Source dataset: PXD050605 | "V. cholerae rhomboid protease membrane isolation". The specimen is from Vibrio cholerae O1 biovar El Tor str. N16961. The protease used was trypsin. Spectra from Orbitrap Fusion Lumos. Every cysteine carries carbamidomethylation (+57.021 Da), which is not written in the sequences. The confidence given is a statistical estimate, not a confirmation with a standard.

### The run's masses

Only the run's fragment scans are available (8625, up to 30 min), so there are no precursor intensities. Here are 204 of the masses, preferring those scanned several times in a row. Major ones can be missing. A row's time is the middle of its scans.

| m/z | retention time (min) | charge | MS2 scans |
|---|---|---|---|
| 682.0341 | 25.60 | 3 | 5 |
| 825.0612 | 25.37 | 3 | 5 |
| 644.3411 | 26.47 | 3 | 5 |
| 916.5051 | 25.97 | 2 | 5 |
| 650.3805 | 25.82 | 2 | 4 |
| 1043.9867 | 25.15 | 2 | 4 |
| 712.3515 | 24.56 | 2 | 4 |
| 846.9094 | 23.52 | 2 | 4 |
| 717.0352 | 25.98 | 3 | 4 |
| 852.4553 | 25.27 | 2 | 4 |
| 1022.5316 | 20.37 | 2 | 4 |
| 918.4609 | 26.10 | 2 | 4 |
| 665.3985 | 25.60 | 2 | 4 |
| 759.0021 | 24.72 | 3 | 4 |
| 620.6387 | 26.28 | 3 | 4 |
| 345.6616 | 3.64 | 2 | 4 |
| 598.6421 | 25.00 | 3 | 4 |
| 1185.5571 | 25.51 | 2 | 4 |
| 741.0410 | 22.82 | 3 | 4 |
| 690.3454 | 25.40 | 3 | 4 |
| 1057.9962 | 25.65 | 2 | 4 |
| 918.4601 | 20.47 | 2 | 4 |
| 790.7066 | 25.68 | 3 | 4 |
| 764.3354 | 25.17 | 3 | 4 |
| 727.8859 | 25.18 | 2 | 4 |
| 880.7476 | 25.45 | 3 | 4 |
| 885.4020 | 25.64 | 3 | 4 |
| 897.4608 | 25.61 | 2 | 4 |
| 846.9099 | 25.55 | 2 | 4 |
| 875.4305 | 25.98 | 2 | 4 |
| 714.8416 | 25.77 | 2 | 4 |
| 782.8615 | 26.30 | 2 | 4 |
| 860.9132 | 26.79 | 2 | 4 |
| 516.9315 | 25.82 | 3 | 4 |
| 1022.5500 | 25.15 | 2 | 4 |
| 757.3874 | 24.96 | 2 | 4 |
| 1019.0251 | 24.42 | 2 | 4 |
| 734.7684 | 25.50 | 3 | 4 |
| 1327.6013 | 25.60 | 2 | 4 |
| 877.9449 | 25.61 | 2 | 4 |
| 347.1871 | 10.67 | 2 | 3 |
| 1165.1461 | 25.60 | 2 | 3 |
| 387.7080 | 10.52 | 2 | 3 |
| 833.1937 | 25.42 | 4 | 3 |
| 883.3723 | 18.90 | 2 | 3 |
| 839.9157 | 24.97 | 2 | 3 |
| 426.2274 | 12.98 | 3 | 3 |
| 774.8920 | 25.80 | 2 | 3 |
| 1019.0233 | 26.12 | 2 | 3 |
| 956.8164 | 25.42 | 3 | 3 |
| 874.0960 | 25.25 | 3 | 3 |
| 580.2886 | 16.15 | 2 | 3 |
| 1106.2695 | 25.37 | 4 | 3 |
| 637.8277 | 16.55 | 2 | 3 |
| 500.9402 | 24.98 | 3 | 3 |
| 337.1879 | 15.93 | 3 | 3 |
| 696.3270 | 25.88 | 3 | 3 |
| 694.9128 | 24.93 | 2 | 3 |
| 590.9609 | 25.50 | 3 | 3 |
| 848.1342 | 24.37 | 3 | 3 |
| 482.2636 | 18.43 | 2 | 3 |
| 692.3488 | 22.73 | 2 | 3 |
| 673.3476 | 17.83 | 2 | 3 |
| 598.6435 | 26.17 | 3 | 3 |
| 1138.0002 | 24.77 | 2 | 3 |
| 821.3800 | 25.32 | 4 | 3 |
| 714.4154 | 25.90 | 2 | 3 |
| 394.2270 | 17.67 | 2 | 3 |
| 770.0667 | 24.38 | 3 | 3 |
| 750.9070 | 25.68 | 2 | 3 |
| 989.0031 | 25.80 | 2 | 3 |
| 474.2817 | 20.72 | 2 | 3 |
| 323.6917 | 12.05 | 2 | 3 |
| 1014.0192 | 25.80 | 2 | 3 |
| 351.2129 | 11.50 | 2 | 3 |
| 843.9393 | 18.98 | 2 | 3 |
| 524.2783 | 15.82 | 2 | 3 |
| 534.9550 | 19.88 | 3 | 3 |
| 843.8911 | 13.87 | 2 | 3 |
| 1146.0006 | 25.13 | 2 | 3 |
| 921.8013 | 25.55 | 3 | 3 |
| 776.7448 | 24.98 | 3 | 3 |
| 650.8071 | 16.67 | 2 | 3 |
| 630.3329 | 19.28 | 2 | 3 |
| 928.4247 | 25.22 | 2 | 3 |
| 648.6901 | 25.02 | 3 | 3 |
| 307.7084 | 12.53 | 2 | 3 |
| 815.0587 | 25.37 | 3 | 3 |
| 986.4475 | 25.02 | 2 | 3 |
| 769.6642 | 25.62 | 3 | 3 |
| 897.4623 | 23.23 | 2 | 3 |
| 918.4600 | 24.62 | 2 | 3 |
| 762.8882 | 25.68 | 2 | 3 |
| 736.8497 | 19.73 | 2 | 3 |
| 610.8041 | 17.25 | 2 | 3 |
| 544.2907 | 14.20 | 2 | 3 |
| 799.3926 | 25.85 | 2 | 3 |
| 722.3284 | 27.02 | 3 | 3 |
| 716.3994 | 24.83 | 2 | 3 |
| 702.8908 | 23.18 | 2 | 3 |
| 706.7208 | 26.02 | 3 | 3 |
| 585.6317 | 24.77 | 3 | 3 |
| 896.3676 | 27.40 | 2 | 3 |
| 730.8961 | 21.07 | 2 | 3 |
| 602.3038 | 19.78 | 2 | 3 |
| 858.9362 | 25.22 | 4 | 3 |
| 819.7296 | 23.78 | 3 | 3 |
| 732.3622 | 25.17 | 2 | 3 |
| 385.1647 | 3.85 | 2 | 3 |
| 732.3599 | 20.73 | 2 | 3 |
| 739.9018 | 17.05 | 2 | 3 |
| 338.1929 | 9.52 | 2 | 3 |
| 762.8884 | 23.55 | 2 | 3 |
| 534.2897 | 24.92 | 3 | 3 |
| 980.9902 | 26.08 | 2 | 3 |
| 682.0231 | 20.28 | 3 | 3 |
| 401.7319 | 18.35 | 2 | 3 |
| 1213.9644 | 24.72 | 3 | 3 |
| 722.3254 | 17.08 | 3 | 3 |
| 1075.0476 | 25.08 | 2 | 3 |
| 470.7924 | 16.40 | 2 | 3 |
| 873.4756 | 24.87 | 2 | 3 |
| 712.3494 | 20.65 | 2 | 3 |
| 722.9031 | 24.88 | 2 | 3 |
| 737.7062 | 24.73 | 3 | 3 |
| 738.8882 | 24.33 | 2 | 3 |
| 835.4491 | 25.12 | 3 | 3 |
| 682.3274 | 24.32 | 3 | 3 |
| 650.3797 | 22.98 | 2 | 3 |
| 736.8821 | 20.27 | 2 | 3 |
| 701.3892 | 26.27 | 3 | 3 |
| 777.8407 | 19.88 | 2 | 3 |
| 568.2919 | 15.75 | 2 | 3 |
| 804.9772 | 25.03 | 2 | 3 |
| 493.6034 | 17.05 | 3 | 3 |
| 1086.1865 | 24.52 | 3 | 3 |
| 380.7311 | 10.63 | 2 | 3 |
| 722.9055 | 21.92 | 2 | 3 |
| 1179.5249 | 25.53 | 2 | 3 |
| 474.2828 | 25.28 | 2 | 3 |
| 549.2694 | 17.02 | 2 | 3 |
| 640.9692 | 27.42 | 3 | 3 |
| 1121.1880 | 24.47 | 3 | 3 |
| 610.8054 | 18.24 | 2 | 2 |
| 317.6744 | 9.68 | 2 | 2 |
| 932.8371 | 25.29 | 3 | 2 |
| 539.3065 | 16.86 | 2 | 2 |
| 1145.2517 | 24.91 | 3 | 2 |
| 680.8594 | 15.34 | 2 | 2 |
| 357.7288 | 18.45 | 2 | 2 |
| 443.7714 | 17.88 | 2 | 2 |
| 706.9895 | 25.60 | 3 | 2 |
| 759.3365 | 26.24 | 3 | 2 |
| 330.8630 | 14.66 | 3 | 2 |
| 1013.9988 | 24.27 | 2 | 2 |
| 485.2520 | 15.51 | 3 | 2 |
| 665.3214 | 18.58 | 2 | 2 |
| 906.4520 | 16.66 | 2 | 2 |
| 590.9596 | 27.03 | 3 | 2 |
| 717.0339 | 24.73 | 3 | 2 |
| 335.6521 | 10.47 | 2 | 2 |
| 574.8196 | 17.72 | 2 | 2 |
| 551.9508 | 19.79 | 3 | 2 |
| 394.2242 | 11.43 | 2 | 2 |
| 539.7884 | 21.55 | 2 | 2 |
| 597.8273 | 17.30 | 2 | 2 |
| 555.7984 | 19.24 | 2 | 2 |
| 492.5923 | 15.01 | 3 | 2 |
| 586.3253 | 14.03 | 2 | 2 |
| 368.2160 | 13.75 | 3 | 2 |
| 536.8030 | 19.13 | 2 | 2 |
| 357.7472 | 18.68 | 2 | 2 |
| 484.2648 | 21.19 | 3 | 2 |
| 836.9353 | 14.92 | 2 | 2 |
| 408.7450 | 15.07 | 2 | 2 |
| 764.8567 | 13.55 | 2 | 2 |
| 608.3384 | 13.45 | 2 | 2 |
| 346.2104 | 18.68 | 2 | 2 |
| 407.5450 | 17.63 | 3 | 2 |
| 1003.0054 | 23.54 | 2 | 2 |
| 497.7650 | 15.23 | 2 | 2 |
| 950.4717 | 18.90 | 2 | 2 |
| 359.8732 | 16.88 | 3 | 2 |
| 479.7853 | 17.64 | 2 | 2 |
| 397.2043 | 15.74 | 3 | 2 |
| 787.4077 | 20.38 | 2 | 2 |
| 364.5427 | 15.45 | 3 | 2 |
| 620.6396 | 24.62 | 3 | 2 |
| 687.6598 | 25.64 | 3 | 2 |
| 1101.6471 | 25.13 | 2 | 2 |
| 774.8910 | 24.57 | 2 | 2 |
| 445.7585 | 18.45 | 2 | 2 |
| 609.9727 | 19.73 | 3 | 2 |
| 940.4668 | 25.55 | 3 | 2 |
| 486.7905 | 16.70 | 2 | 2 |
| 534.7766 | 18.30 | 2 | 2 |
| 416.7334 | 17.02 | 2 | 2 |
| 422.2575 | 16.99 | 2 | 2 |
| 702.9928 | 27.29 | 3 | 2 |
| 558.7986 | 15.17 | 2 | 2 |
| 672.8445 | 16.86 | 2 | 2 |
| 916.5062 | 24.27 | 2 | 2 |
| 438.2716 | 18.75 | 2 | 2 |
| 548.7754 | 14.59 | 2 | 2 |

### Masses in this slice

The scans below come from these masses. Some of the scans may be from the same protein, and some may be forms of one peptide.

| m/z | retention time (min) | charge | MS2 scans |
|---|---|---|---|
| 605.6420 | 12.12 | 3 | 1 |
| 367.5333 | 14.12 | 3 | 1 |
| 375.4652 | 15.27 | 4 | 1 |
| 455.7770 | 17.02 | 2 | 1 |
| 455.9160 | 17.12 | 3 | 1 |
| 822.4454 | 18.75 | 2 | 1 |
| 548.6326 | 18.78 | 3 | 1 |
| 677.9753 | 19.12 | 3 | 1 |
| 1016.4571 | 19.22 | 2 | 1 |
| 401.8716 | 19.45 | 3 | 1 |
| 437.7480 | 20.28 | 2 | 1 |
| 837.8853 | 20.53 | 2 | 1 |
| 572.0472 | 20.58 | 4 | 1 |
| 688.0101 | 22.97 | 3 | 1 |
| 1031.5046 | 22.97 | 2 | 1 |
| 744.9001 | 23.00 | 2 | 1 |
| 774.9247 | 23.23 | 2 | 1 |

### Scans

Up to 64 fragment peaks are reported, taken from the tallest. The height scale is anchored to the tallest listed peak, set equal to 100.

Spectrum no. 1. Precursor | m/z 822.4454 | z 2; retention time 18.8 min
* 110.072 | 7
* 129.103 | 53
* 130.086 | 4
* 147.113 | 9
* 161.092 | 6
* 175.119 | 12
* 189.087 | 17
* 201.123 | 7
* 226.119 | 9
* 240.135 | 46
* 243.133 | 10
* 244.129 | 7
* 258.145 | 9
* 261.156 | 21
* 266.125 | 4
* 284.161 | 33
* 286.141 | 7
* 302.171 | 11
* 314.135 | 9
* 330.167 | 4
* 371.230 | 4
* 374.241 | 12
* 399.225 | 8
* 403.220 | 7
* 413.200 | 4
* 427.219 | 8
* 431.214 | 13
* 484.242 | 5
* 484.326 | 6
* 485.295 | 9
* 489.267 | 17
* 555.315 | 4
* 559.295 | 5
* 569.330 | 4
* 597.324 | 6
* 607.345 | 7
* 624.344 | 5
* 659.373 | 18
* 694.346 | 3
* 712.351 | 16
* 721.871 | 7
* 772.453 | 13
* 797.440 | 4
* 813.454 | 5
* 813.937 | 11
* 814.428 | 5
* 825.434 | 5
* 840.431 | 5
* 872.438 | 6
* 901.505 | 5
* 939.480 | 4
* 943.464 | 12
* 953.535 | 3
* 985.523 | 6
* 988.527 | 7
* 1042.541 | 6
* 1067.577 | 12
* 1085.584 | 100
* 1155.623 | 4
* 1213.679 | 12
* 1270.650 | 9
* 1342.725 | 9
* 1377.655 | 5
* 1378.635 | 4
Assignment: TSIEKPSEIGIDLNK, 99%
Ions assigned: 147.113 = y1 +K, 261.156 = y2 +N, 374.241 = y3 +L, 489.267 = y4 +D, 659.373 = y6 +GI, 772.453 = y7 +I, 901.505 = y8 +E, 988.527 = y9 +S, 1085.584 = y10 +P, 1213.679 = y11 +K, 607.345 = y11++, 1342.725 = y12 +E, 189.087 = b2 +TS, 302.171 = b3 +I, 431.214 = b4 +E, 872.438 = b8, 985.523 = b9 +I, 1042.541 = b10 +G, 1155.623 = b11 +I, 1270.650 = b12 +D, 129.103 = y1-H2O, 130.086 = y1-NH3, 244.129 = y2-NH3, 1067.577 = y10-H2O, 284.161 = b3-H2O, 413.200 = b4-H2O, 161.092 = a2, 403.220 = a4, 813.937 = p-NH3++, 201.123 = int(SI), 240.135 = int(EK-H2O), 243.133 = int(IE), 258.145 = int(EK), 286.141 = int(GID), 314.135 = int(PSE), 330.167 = int(SIE), 371.230 = int(IEK), 399.225 = int(IGID), 427.219 = int(PSEI), 484.242 = int(PSEIG), 597.324 = int(PSEIGI)

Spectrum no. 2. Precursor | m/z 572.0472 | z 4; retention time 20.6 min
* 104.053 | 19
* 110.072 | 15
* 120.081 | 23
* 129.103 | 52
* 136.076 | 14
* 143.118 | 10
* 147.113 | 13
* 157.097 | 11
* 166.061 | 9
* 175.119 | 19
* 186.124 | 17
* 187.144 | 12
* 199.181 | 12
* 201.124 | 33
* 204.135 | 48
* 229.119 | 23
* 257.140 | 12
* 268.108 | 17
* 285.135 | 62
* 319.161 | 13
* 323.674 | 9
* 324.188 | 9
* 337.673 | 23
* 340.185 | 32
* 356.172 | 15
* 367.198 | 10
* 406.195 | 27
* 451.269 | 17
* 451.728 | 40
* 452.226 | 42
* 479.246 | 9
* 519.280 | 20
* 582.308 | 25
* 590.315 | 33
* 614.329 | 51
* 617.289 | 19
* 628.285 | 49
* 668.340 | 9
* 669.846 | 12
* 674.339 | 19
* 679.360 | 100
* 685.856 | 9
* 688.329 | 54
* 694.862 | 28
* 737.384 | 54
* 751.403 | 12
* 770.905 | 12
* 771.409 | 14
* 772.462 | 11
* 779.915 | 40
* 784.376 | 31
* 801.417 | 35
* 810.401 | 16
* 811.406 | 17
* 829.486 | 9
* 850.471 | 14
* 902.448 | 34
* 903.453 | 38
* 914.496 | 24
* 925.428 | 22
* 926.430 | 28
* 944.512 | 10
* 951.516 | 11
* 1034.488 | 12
Assignment: FHAGTNVGIGKDHTLFALSDGK, 99%
Ions assigned: 147.113 = y1 +K, 204.135 = y2 +G, 319.161 = y3 +D, 406.195 = y4 +S, 519.280 = y5 +L, 590.315 = y6 +A, 737.384 = y7 +F, 850.471 = y8 +L, 951.516 = y9 +T, 694.862 = y13++, 751.403 = y14++ +I, 779.915 = y15++ +G, 285.135 = b2 +FH, 356.172 = b3 +A, 628.285 = b6 +GTN, 784.376 = b8 +VG, 479.246 = b14+++, 129.103 = y1-H2O, 186.124 = y2-H2O, 685.856 = y13-H2O++, 770.905 = y15-H2O++, 771.409 = y15-NH3++, 257.140 = a2, 110.072 = imm H, 120.081 = imm F

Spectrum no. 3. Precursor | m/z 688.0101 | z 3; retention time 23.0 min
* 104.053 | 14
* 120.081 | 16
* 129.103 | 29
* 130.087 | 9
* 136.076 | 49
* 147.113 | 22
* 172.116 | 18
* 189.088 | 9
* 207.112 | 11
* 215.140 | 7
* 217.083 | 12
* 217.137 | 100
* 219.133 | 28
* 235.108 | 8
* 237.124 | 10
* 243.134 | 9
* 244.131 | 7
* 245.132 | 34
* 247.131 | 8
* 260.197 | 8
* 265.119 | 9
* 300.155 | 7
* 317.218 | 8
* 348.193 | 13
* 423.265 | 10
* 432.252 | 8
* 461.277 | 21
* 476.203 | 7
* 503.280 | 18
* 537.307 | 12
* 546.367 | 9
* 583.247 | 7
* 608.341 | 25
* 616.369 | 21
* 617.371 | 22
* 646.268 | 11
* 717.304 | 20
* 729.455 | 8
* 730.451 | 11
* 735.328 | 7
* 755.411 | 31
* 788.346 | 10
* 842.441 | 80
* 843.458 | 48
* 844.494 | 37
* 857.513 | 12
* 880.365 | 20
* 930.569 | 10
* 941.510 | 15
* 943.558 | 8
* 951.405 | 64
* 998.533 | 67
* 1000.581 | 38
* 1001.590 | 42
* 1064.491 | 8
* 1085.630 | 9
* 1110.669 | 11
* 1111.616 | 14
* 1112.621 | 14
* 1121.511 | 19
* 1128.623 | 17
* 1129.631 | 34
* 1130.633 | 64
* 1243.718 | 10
Assignment: SEDDKAAYAIGVSFANYLK, 99%
Ions assigned: 147.113 = y1 +K, 260.197 = y2 +L, 423.265 = y3 +Y, 537.307 = y4 +N, 608.341 = y5 +A, 755.411 = y6 +F, 842.441 = y7 +S, 941.510 = y8 +V, 998.533 = y9 +G, 1111.616 = y10 +I, 217.083 = b2 +SE, 646.268 = b6, 717.304 = b7 +A, 880.365 = b8 +Y, 951.405 = b9 +A, 476.203 = b9++, 1064.491 = b10 +I, 1121.511 = b11 +G, 129.103 = y1-H2O, 130.087 = y1-NH3, 189.088 = a2, 244.131 = int(GVS), 348.193 = int(YAI), 120.081 = imm F, 136.076 = imm Y, 1112.621 = y10 13C
Probable second peptide in the scan: MLEGVNILADAVK [z=2] - 245.132 = b2, 317.218 = y3, 503.280 = y5, 616.369 = y6, 729.455 = y7, 1128.623 = y11

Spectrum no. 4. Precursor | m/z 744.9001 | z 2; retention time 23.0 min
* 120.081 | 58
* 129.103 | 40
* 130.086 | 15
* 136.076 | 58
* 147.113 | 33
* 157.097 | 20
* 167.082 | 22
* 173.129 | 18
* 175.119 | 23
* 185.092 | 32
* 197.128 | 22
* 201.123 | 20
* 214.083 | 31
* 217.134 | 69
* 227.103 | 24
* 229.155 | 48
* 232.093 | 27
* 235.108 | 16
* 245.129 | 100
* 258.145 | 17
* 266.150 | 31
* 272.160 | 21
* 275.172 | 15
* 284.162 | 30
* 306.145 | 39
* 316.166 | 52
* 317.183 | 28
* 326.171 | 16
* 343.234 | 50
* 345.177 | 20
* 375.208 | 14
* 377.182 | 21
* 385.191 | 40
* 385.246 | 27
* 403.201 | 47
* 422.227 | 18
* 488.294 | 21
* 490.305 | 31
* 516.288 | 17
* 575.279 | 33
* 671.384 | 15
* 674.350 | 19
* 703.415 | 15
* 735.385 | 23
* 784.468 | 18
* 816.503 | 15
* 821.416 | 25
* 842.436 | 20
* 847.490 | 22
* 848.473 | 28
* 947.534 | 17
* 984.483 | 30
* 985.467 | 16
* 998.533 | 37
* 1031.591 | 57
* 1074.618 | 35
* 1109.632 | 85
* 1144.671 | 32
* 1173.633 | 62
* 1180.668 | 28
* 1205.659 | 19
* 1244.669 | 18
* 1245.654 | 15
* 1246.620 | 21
Assignment: AAYAIGVSFANYLK selected as M+1, 80%; else anything else, 20%
Ions assigned: 147.113 = y1 +K, 842.436 = y7, 998.533 = y9 +GV, 306.145 = b3 +AAY, 377.182 = b4 +A, 129.103 = y1-H2O, 130.086 = y1-NH3, 120.081 = imm F, 136.076 = imm Y
Probable second peptide in the scan: PFAPEVLLNM(+15.99)VSR [z=2] - 175.119 = y1, 245.129 = b2, 316.166 = b3, 735.385 = y6, 848.473 = y7, 947.534 = y8, 1173.633 = y10, 1244.669 = y11

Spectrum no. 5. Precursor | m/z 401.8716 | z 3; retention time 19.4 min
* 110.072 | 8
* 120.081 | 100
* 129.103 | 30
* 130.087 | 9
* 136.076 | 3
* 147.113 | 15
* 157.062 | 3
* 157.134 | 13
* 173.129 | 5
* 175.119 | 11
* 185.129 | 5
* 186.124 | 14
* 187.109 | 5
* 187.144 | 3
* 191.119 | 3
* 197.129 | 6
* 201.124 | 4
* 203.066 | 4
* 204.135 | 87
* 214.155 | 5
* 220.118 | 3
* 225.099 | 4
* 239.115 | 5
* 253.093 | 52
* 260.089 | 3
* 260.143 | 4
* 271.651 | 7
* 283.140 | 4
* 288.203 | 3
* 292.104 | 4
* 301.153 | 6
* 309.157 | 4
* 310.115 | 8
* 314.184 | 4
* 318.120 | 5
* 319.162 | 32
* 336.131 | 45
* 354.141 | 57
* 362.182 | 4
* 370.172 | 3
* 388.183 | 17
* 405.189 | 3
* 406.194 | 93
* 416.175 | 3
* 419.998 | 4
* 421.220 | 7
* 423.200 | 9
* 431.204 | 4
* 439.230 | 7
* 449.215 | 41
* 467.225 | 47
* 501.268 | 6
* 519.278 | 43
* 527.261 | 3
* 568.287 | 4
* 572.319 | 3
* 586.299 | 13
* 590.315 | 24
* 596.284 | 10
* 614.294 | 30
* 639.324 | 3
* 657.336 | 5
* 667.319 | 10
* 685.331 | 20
Relative to scan 2, the neutral mass is about 1081.57 Da lighter. Shared peaks include that scan's y1, y2, y3, y4, y5 and y6.
Assignment: DHTLFALSDGK, 99%
Ions assigned: 147.113 = y1 +K, 204.135 = y2 +G, 319.162 = y3 +D, 406.194 = y4 +S, 519.278 = y5 +L, 260.143 = y5++, 590.315 = y6 +A, 253.093 = b2 +DH, 354.141 = b3 +T, 467.225 = b4 +L, 614.294 = b5 +F, 685.331 = b6 +A, 129.103 = y1-H2O, 130.087 = y1-NH3, 186.124 = y2-H2O, 187.109 = y2-NH3, 301.153 = y3-H2O, 388.183 = y4-H2O, 501.268 = y5-H2O, 336.131 = b3-H2O, 449.215 = b4-H2O, 596.284 = b5-H2O, 667.319 = b6-H2O, 225.099 = a2, 439.230 = a4, 586.299 = a5, 657.336 = a6, 157.134 = int(AL-CO), 173.129 = int(LS-CO), 185.129 = int(AL), 201.124 = int(LS), 203.066 = int(SD), 239.115 = int(HT), 260.089 = int(SDG), 110.072 = imm H, 120.081 = imm F

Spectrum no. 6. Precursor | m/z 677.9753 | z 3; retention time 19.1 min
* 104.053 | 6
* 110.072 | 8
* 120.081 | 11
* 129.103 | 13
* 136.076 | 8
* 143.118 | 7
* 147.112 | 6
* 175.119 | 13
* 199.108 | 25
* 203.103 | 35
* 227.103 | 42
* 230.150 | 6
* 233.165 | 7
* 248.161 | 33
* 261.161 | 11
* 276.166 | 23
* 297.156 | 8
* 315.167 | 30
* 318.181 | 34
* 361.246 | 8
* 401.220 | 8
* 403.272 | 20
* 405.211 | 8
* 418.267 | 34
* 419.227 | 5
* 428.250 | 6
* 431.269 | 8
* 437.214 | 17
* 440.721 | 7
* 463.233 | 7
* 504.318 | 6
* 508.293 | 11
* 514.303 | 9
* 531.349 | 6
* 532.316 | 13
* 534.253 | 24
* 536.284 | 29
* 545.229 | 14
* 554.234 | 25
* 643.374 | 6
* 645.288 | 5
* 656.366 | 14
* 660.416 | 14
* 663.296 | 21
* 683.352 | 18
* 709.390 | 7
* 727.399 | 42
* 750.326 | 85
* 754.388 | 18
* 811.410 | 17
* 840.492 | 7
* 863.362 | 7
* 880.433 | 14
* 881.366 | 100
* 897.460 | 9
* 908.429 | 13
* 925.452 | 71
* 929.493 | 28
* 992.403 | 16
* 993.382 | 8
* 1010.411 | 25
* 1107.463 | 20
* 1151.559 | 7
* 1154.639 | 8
Assignment: GIEHVFAGNPEMSEEETR, 99%
Ions assigned: 175.119 = y1 +R, 276.166 = y2 +T, 405.211 = y3 +E, 534.253 = y4 +E, 663.296 = y5 +E, 750.326 = y6 +S, 881.366 = y7 +M, 1010.411 = y8 +E, 1107.463 = y9 +P, 554.234 = y9++, 437.214 = b4, 536.284 = b5 +V, 683.352 = b6 +F, 754.388 = b7 +A, 811.410 = b8 +G, 925.452 = b9 +N, 463.233 = b9++, 645.288 = y5-H2O, 863.362 = y7-H2O, 992.403 = y8-H2O, 993.382 = y8-NH3, 545.229 = y9-H2O++, 908.429 = b9-NH3, 143.118 = a2, 897.460 = a9, 199.108 = int(PE-CO), 227.103 = int(PE), 318.181 = int(VFA), 104.053 = imm M, 110.072 = imm H, 120.081 = imm F

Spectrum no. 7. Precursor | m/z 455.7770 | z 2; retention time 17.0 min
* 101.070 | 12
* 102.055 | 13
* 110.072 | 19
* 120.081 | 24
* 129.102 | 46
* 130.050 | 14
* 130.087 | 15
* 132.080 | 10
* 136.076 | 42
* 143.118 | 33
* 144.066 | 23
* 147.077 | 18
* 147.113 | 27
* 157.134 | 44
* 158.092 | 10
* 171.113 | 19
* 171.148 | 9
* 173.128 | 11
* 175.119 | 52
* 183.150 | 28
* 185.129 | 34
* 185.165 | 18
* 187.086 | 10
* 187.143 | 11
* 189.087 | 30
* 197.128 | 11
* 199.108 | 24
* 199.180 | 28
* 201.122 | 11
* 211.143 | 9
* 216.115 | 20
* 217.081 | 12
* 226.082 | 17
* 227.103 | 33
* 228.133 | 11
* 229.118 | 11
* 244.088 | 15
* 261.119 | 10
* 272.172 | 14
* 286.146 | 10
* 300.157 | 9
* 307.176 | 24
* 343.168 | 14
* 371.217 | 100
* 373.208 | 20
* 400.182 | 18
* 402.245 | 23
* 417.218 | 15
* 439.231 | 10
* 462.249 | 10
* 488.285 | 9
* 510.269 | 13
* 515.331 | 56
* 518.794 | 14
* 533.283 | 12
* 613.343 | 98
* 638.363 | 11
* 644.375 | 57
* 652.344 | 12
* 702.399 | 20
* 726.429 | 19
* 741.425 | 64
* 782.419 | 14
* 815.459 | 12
Assignment: AIIPNGGIR, 95%
Ions assigned: 175.119 = y1 +R, 402.245 = y4 +GGI, 613.343 = y6 +PN, 307.176 = y6++, 726.429 = y7 +I, 185.129 = b2 +AI, 158.092 = y1-NH3, 157.134 = a2, 228.133 = int(GGI), 439.231 = int(PNGGI)

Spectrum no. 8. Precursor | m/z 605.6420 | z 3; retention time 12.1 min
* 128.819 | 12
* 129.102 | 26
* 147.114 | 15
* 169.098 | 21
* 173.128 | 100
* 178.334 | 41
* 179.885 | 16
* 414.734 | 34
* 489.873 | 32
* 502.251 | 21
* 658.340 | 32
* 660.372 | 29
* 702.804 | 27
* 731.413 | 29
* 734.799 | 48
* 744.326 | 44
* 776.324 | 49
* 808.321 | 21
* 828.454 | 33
Assignment: EEAPKTETTPAAQTAAAK, 60%; else anything else, 40%
Ions assigned: 147.114 = y1 +K, 660.372 = y7, 731.413 = y8 +A, 828.454 = y9 +P, 414.734 = y9++, 129.102 = y1-H2O, 658.340 = int(PKTETT)

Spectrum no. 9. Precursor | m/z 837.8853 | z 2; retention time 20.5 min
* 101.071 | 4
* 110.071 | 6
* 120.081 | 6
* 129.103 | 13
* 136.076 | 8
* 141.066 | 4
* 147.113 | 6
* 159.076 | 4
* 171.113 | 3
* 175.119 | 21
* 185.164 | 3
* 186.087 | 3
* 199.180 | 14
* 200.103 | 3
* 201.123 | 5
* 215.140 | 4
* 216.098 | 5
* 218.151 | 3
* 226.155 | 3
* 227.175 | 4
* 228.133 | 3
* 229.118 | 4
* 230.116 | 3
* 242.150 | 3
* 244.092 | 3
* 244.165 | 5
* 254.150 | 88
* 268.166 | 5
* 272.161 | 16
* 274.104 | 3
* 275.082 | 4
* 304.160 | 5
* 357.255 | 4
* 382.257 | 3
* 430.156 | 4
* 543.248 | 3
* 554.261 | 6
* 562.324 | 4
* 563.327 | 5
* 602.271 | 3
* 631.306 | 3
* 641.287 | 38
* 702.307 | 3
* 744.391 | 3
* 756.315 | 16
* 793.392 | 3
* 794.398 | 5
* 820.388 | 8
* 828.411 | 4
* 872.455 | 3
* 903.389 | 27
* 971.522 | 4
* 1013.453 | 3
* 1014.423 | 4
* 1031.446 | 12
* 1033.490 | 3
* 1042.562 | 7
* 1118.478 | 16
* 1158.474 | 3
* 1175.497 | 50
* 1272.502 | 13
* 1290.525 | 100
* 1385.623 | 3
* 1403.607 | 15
Assignment: GTLIDGSQFDSSYER, 99%
Ions assigned: 175.119 = y1 +R, 304.160 = y2 +E, 554.261 = y4 +SY, 641.287 = y5 +S, 756.315 = y6 +D, 903.389 = y7 +F, 1031.446 = y8 +Q, 1118.478 = y9 +S, 1175.497 = y10 +G, 1290.525 = y11 +D, 1403.607 = y12 +I, 702.307 = y12++, 159.076 = b2 +GT, 272.161 = b3 +L, 1014.423 = y8-NH3, 1158.474 = y10-NH3, 1272.502 = y11-H2O, 141.066 = b2-H2O, 254.150 = b3-H2O, 244.165 = a3, 199.180 = int(LI-CO), 201.123 = int(ID-CO), 215.140 = int(TL), 216.098 = int(SQ), 227.175 = int(LI), 229.118 = int(ID), 101.071 = imm Q, 120.081 = imm F, 136.076 = imm Y

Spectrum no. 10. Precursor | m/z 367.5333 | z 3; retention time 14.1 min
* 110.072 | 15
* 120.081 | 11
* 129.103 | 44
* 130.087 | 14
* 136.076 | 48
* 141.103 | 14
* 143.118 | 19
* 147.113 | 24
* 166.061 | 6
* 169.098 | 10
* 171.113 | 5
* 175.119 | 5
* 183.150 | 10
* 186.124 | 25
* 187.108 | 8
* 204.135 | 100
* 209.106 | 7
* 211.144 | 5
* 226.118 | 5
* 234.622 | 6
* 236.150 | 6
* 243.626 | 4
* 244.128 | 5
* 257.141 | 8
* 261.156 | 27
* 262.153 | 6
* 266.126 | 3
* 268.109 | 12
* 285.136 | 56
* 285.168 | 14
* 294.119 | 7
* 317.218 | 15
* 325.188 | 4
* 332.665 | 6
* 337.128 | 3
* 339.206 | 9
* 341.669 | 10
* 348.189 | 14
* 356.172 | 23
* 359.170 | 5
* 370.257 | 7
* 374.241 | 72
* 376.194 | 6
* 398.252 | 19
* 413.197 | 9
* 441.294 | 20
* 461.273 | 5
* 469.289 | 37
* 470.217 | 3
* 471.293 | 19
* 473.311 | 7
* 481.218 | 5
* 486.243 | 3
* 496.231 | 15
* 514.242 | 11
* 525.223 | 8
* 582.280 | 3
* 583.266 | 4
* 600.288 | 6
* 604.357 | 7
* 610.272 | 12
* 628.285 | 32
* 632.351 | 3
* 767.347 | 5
Against scan 2, the neutral mass is about 1184.58 Da lighter. Recurring here: scan 2's b2, b3, b6, y1 and y2.
Assignment: FHAGTNVGIGK, 99%
Ions assigned: 147.113 = y1 +K, 204.135 = y2 +G, 317.218 = y3 +I, 374.241 = y4 +G, 473.311 = y5 +V, 285.136 = b2 +FH, 356.172 = b3 +A, 413.197 = b4 +G, 514.242 = b5 +T, 628.285 = b6 +N, 129.103 = y1-H2O, 130.087 = y1-NH3, 186.124 = y2-H2O, 187.108 = y2-NH3, 496.231 = b5-H2O, 610.272 = b6-H2O, 767.347 = b8-NH3, 257.141 = a2, 486.243 = a5, 600.288 = a6, 143.118 = int(GI-CO), 171.113 = int(GI), 209.106 = int(HA), 266.126 = int(HAG), 110.072 = imm H, 120.081 = imm F
Probable second peptide in the scan: RQLAYPINK [z=3] - 261.156 = y2, 285.168 = b2, 398.252 = b3, 469.289 = b4, 471.293 = y4, 632.351 = b5

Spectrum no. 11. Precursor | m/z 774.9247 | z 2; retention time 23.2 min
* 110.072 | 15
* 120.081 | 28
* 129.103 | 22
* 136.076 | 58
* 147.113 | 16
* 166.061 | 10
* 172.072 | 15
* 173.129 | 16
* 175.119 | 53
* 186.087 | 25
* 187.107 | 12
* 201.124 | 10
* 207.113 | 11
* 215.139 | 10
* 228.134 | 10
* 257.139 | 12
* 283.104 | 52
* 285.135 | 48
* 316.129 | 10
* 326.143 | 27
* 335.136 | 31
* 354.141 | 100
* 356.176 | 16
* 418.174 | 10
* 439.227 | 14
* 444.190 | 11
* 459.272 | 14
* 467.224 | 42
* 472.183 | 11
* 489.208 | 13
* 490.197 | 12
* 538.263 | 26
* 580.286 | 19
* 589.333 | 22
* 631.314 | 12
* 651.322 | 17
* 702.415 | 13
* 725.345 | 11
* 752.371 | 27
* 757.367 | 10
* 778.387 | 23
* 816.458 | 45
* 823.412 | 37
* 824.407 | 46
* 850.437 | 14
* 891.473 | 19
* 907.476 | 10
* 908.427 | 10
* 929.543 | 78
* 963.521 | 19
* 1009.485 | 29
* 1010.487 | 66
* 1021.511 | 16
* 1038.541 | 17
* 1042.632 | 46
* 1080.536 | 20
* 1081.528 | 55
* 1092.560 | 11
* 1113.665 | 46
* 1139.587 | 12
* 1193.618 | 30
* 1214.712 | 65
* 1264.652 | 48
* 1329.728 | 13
Assignment: NGYTAILNISVLDR, 99%
Ions assigned: 175.119 = y1 +R, 589.333 = y5, 702.415 = y6 +I, 816.458 = y7 +N, 929.543 = y8 +L, 1042.632 = y9 +I, 1113.665 = y10 +A, 1214.712 = y11 +T, 172.072 = b2 +NG, 335.136 = b3 +Y, 418.174 = b4-H2O, 489.208 = b5-H2O, 490.197 = b5-NH3, 136.076 = imm Y

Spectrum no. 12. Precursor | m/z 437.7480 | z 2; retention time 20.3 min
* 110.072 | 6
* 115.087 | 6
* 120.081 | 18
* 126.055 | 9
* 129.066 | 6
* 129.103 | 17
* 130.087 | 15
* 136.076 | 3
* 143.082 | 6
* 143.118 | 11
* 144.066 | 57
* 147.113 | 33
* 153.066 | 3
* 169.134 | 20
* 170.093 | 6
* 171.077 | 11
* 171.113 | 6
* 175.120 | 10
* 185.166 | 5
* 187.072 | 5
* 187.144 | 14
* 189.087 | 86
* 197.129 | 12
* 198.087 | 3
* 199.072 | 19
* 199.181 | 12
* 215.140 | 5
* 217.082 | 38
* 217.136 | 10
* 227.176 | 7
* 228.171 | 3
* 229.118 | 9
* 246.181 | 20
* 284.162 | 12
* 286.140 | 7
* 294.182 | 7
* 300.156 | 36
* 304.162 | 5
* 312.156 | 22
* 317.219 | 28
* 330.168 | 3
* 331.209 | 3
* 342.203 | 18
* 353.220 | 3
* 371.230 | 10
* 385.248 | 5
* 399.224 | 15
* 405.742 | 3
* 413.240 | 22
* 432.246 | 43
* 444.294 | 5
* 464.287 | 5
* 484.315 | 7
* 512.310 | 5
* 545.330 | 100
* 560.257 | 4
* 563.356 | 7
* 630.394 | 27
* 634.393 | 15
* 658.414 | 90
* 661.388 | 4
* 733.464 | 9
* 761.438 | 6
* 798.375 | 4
Assignment: DTLLDAVK, 99%
Ions assigned: 147.113 = y1 +K, 246.181 = y2 +V, 317.219 = y3 +A, 432.246 = y4 +D, 545.330 = y5 +L, 658.414 = y6 +L, 217.082 = b2 +DT, 330.168 = b3 +L, 129.103 = y1-H2O, 130.087 = y1-NH3, 228.171 = y2-H2O, 371.230 = y7-H2O++, 199.072 = b2-H2O, 312.156 = b3-H2O, 189.087 = a2, 143.118 = int(AV-CO), 171.113 = int(AV), 187.072 = int(DA), 187.144 = int(TL-CO), 197.129 = int(TL-H2O), 199.181 = int(LL-CO), 215.140 = int(TL), 227.176 = int(LL), 229.118 = int(LD), 286.140 = int(DAV), 300.156 = int(LDA), 342.203 = int(LLD), 399.224 = int(LDAV), 413.240 = int(LLDA)

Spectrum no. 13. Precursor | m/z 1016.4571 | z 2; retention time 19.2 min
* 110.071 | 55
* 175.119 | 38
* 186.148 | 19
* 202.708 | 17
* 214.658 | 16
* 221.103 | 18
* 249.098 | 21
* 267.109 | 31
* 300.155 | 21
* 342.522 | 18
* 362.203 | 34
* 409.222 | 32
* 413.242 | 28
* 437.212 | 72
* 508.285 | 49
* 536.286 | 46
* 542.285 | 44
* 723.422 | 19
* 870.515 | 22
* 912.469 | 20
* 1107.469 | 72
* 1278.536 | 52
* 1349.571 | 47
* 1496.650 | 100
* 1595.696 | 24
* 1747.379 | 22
Same neutral mass as scan 6, in a different charge state and at about the same time. Recurring here: scan 6's b4, b5, y1 and y9.
Assignment: GIEHVFAGNPEMSEEETR, 90%
Ions assigned: 175.119 = y1 +R, 1107.469 = y9, 1278.536 = y11 +GN, 1349.571 = y12 +A, 1496.650 = y13 +F, 1595.696 = y14 +V, 300.155 = b3 +GIE, 437.212 = b4 +H, 536.286 = b5 +V, 409.222 = a4, 249.098 = int(EH-H2O), 267.109 = int(EH), 110.071 = imm H

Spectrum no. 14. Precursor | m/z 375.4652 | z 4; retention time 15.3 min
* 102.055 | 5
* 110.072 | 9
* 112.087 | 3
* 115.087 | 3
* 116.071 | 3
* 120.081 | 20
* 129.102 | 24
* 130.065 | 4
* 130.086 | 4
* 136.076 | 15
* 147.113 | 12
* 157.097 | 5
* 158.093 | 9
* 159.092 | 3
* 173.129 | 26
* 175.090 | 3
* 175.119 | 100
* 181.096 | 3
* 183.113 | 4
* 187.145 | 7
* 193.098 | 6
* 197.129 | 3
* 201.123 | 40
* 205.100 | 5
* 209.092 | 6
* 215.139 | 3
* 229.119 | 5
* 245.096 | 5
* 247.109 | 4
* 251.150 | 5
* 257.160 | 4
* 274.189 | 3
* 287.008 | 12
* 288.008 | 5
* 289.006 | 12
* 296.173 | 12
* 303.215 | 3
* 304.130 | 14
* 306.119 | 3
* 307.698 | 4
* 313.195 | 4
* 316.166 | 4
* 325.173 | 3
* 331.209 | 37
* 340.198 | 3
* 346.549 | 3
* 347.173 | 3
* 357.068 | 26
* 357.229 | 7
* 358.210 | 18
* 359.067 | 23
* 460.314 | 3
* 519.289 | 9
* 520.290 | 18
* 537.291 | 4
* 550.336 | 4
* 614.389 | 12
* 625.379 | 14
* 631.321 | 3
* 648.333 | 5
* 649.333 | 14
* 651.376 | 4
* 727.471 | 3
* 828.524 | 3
Assignment: TMASLELKPQKPR, 40%; else anything else, 60%
Ions assigned: 175.119 = y1 +R, 625.379 = y5, 313.195 = y5++, 304.130 = b3 +TMA, 158.093 = y1-NH3, 205.100 = a2, 102.055 = imm E, 112.087 = imm R-NH3

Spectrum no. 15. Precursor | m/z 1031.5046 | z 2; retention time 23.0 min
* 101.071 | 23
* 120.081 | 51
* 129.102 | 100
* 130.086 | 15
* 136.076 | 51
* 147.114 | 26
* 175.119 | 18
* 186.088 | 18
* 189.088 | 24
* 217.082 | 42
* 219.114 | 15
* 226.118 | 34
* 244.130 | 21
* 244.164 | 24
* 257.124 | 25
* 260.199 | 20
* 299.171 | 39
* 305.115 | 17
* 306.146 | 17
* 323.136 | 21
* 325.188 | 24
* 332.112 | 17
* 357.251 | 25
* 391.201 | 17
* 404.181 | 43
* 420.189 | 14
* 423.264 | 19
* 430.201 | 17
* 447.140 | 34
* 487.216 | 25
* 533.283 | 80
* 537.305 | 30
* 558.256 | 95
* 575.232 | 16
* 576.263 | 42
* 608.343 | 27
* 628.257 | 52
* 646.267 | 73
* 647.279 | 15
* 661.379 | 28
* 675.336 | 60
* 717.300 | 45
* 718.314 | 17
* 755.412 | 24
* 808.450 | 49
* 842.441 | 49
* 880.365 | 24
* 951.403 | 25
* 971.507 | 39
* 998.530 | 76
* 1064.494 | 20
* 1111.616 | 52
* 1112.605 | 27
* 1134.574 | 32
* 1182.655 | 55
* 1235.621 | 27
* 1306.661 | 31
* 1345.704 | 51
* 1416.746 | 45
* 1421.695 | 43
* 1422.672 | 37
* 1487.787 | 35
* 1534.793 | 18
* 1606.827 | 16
Same neutral mass as scan 3, in a different charge state and at about the same time. Recurring here: that scan's y2, y3, y4, y5, y6, y7, y9 and y10.
Assignment: SEDDKAAYAIGVSFANYLK, 90%
Ions assigned: 147.114 = y1 +K, 260.199 = y2 +L, 423.264 = y3 +Y, 537.305 = y4 +N, 608.343 = y5 +A, 755.412 = y6 +F, 842.441 = y7 +S, 998.530 = y9 +GV, 1111.616 = y10 +I, 1182.655 = y11 +A, 1345.704 = y12 +Y, 1416.746 = y13 +A, 1487.787 = y14 +A, 808.450 = y15++ +K, 217.082 = b2 +SE, 332.112 = b3 +D, 447.140 = b4 +D, 575.232 = b5 +K, 646.267 = b6 +A, 717.300 = b7 +A, 880.365 = b8 +Y, 951.403 = b9 +A, 1064.494 = b10 +I, 129.102 = y1-H2O, 130.086 = y1-NH3, 628.257 = b6-H2O, 189.088 = a2, 186.088 = int(AN), 219.114 = int(FA), 244.130 = int(DK), 306.146 = int(AAY), 391.201 = int(NYL), 420.189 = int(SFAN), 120.081 = imm F, 136.076 = imm Y

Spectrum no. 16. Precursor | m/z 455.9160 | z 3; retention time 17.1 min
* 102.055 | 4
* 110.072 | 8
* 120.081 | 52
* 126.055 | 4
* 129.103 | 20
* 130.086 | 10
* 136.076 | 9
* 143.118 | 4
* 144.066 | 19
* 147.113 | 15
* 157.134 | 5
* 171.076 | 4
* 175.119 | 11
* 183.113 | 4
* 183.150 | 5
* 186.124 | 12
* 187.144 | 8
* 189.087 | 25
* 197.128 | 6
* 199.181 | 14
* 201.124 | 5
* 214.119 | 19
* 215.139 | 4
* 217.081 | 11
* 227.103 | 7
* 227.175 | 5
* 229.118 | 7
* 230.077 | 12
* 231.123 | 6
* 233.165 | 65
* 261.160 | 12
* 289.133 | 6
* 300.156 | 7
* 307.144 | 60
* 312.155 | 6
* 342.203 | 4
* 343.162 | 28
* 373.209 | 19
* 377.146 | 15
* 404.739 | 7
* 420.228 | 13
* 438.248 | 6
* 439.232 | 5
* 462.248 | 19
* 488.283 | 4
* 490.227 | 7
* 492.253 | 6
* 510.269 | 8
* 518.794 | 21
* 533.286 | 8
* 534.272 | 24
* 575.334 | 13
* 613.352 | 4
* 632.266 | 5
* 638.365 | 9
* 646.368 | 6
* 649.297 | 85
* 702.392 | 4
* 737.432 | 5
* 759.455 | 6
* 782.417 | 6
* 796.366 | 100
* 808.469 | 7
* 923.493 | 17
Relative to scan 12, this peptide measures about 491.24 Da heavier. The peaks in common include that scan's b2 and y1. Moved by the same mass: that scan's y2 to 737.432 (y6 here), y3 to 808.469 (y7 here), y4 to 923.493 (y8 here).
Assignment: DTLLDAVKHPEK, 99%
Ions assigned: 147.113 = y1 +K, 373.209 = y3 +PE, 510.269 = y4 +H, 638.365 = y5 +K, 737.432 = y6 +V, 808.469 = y7 +A, 404.739 = y7++, 923.493 = y8 +D, 462.248 = y8++, 518.794 = y9++ +L, 575.334 = y10++ +L, 217.081 = b2 +DT, 129.103 = y1-H2O, 130.086 = y1-NH3, 492.253 = y4-H2O, 312.155 = b3-H2O, 420.228 = b8-NH3++, 189.087 = a2, 300.156 = int(LDA), 342.203 = int(LLD), 102.055 = imm E, 110.072 = imm H

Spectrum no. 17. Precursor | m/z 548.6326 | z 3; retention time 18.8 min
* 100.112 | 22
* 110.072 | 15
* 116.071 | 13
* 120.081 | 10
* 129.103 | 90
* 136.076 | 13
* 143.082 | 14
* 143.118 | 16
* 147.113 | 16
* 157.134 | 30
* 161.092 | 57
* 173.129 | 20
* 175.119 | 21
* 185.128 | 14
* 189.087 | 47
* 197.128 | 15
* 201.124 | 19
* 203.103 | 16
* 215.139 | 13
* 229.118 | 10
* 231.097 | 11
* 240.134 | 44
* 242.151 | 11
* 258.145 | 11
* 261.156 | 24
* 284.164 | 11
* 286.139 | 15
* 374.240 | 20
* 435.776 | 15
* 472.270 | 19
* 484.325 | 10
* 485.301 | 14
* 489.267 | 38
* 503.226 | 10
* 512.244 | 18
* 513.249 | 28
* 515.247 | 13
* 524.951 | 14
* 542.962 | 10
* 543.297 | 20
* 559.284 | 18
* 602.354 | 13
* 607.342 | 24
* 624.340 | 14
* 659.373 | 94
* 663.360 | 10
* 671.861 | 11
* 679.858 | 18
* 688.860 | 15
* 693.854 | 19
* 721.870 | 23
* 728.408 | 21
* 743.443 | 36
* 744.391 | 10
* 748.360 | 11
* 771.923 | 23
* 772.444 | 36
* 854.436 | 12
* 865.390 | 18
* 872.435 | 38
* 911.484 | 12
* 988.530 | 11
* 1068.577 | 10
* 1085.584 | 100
Same neutral mass as scan 1, in a different charge state and at about the same time. Shared peaks include that scan's y1, y2, y3, y4, y6, y9, y10 and y11++.
Assignment: TSIEKPSEIGIDLNK, 99%
Ions assigned: 147.113 = y1 +K, 261.156 = y2 +N, 374.240 = y3 +L, 489.267 = y4 +D, 602.354 = y5 +I, 659.373 = y6 +G, 988.530 = y9 +SEI, 1085.584 = y10 +P, 543.297 = y10++, 607.342 = y11++ +K, 671.861 = y12++ +E, 728.408 = y13++ +I, 771.923 = y14++ +S, 189.087 = b2 +TS, 872.435 = b8, 129.103 = y1-H2O, 284.164 = b3-H2O, 161.092 = a2, 542.962 = p-NH3+++, 173.129 = int(SI-CO), 201.124 = int(SI), 229.118 = int(ID), 240.134 = int(EK-H2O), 258.145 = int(EK), 286.139 = int(GID)

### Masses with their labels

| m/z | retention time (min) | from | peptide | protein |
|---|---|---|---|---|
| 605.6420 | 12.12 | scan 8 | EEAPKTETTPAAQTAAAK (uncertain) | Peptidyl-prolyl cis-trans isomerase (Q9KV04), if the peptide is right |
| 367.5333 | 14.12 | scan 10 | FHAGTNVGIGK | rpmA |
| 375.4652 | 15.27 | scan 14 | TMASLELKPQKPR (only a guess) | Chemotaxis phosphatase CheX-like domain-containing protein (Q9KUY1), if the peptide is right |
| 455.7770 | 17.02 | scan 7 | AIIPNGGIR | Formate acetyltransferase (Q9KQY1) |
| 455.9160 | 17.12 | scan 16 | DTLLDAVKHPEK | Formate acetyltransferase (Q9KQY1) |
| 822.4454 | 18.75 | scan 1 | TSIEKPSEIGIDLNK | Peptidyl-prolyl cis-trans isomerase (Q9KV04) |
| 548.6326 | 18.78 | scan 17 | TSIEKPSEIGIDLNK | Peptidyl-prolyl cis-trans isomerase (Q9KV04) |
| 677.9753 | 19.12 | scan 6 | GIEHVFAGNPEMSEEETR | Peptidyl-prolyl cis-trans isomerase (Q9KV04) |
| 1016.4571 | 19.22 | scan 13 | GIEHVFAGNPEMSEEETR | Peptidyl-prolyl cis-trans isomerase (Q9KV04) |
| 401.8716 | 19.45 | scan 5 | DHTLFALSDGK | rpmA |
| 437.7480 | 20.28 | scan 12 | DTLLDAVK | Formate acetyltransferase (Q9KQY1) |
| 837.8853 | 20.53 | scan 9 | GTLIDGSQFDSSYER | Peptidyl-prolyl cis-trans isomerase (Q9KV04) |
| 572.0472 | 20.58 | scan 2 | FHAGTNVGIGKDHTLFALSDGK | rpmA |
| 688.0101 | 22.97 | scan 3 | SEDDKAAYAIGVSFANYLK | Peptidyl-prolyl cis-trans isomerase (Q9KV04) |
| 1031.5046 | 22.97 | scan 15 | SEDDKAAYAIGVSFANYLK | Peptidyl-prolyl cis-trans isomerase (Q9KV04) |
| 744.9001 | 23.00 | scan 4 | AAYAIGVSFANYLK selected as M+1 (uncertain) | Peptidyl-prolyl cis-trans isomerase (Q9KV04), if the peptide is right |
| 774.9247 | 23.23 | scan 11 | NGYTAILNISVLDR | DUF4426 domain-containing protein (Q9KUQ8) |

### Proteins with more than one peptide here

- Scans 1, 3, 6, 9, 13, 15 and 17: 4 peptides of Peptidyl-prolyl cis-trans isomerase (VC_0354, Q9KV04). These scans cover residues 46-79, 85-102 and 176-190 of its 259 residues. Scans 4 and 8 may belong here too.
- Scans 2, 5 and 10: 3 peptides of Large ribosomal subunit protein bL27 (rpmA, Q9KUS9). These scans cover residues 45-66 of its 86 residues.
- Scans 7, 12 and 16: 3 peptides of Formate acetyltransferase (VC_1866, Q9KQY1). These scans cover residues 136-144 and 741-752 of its 787 residues.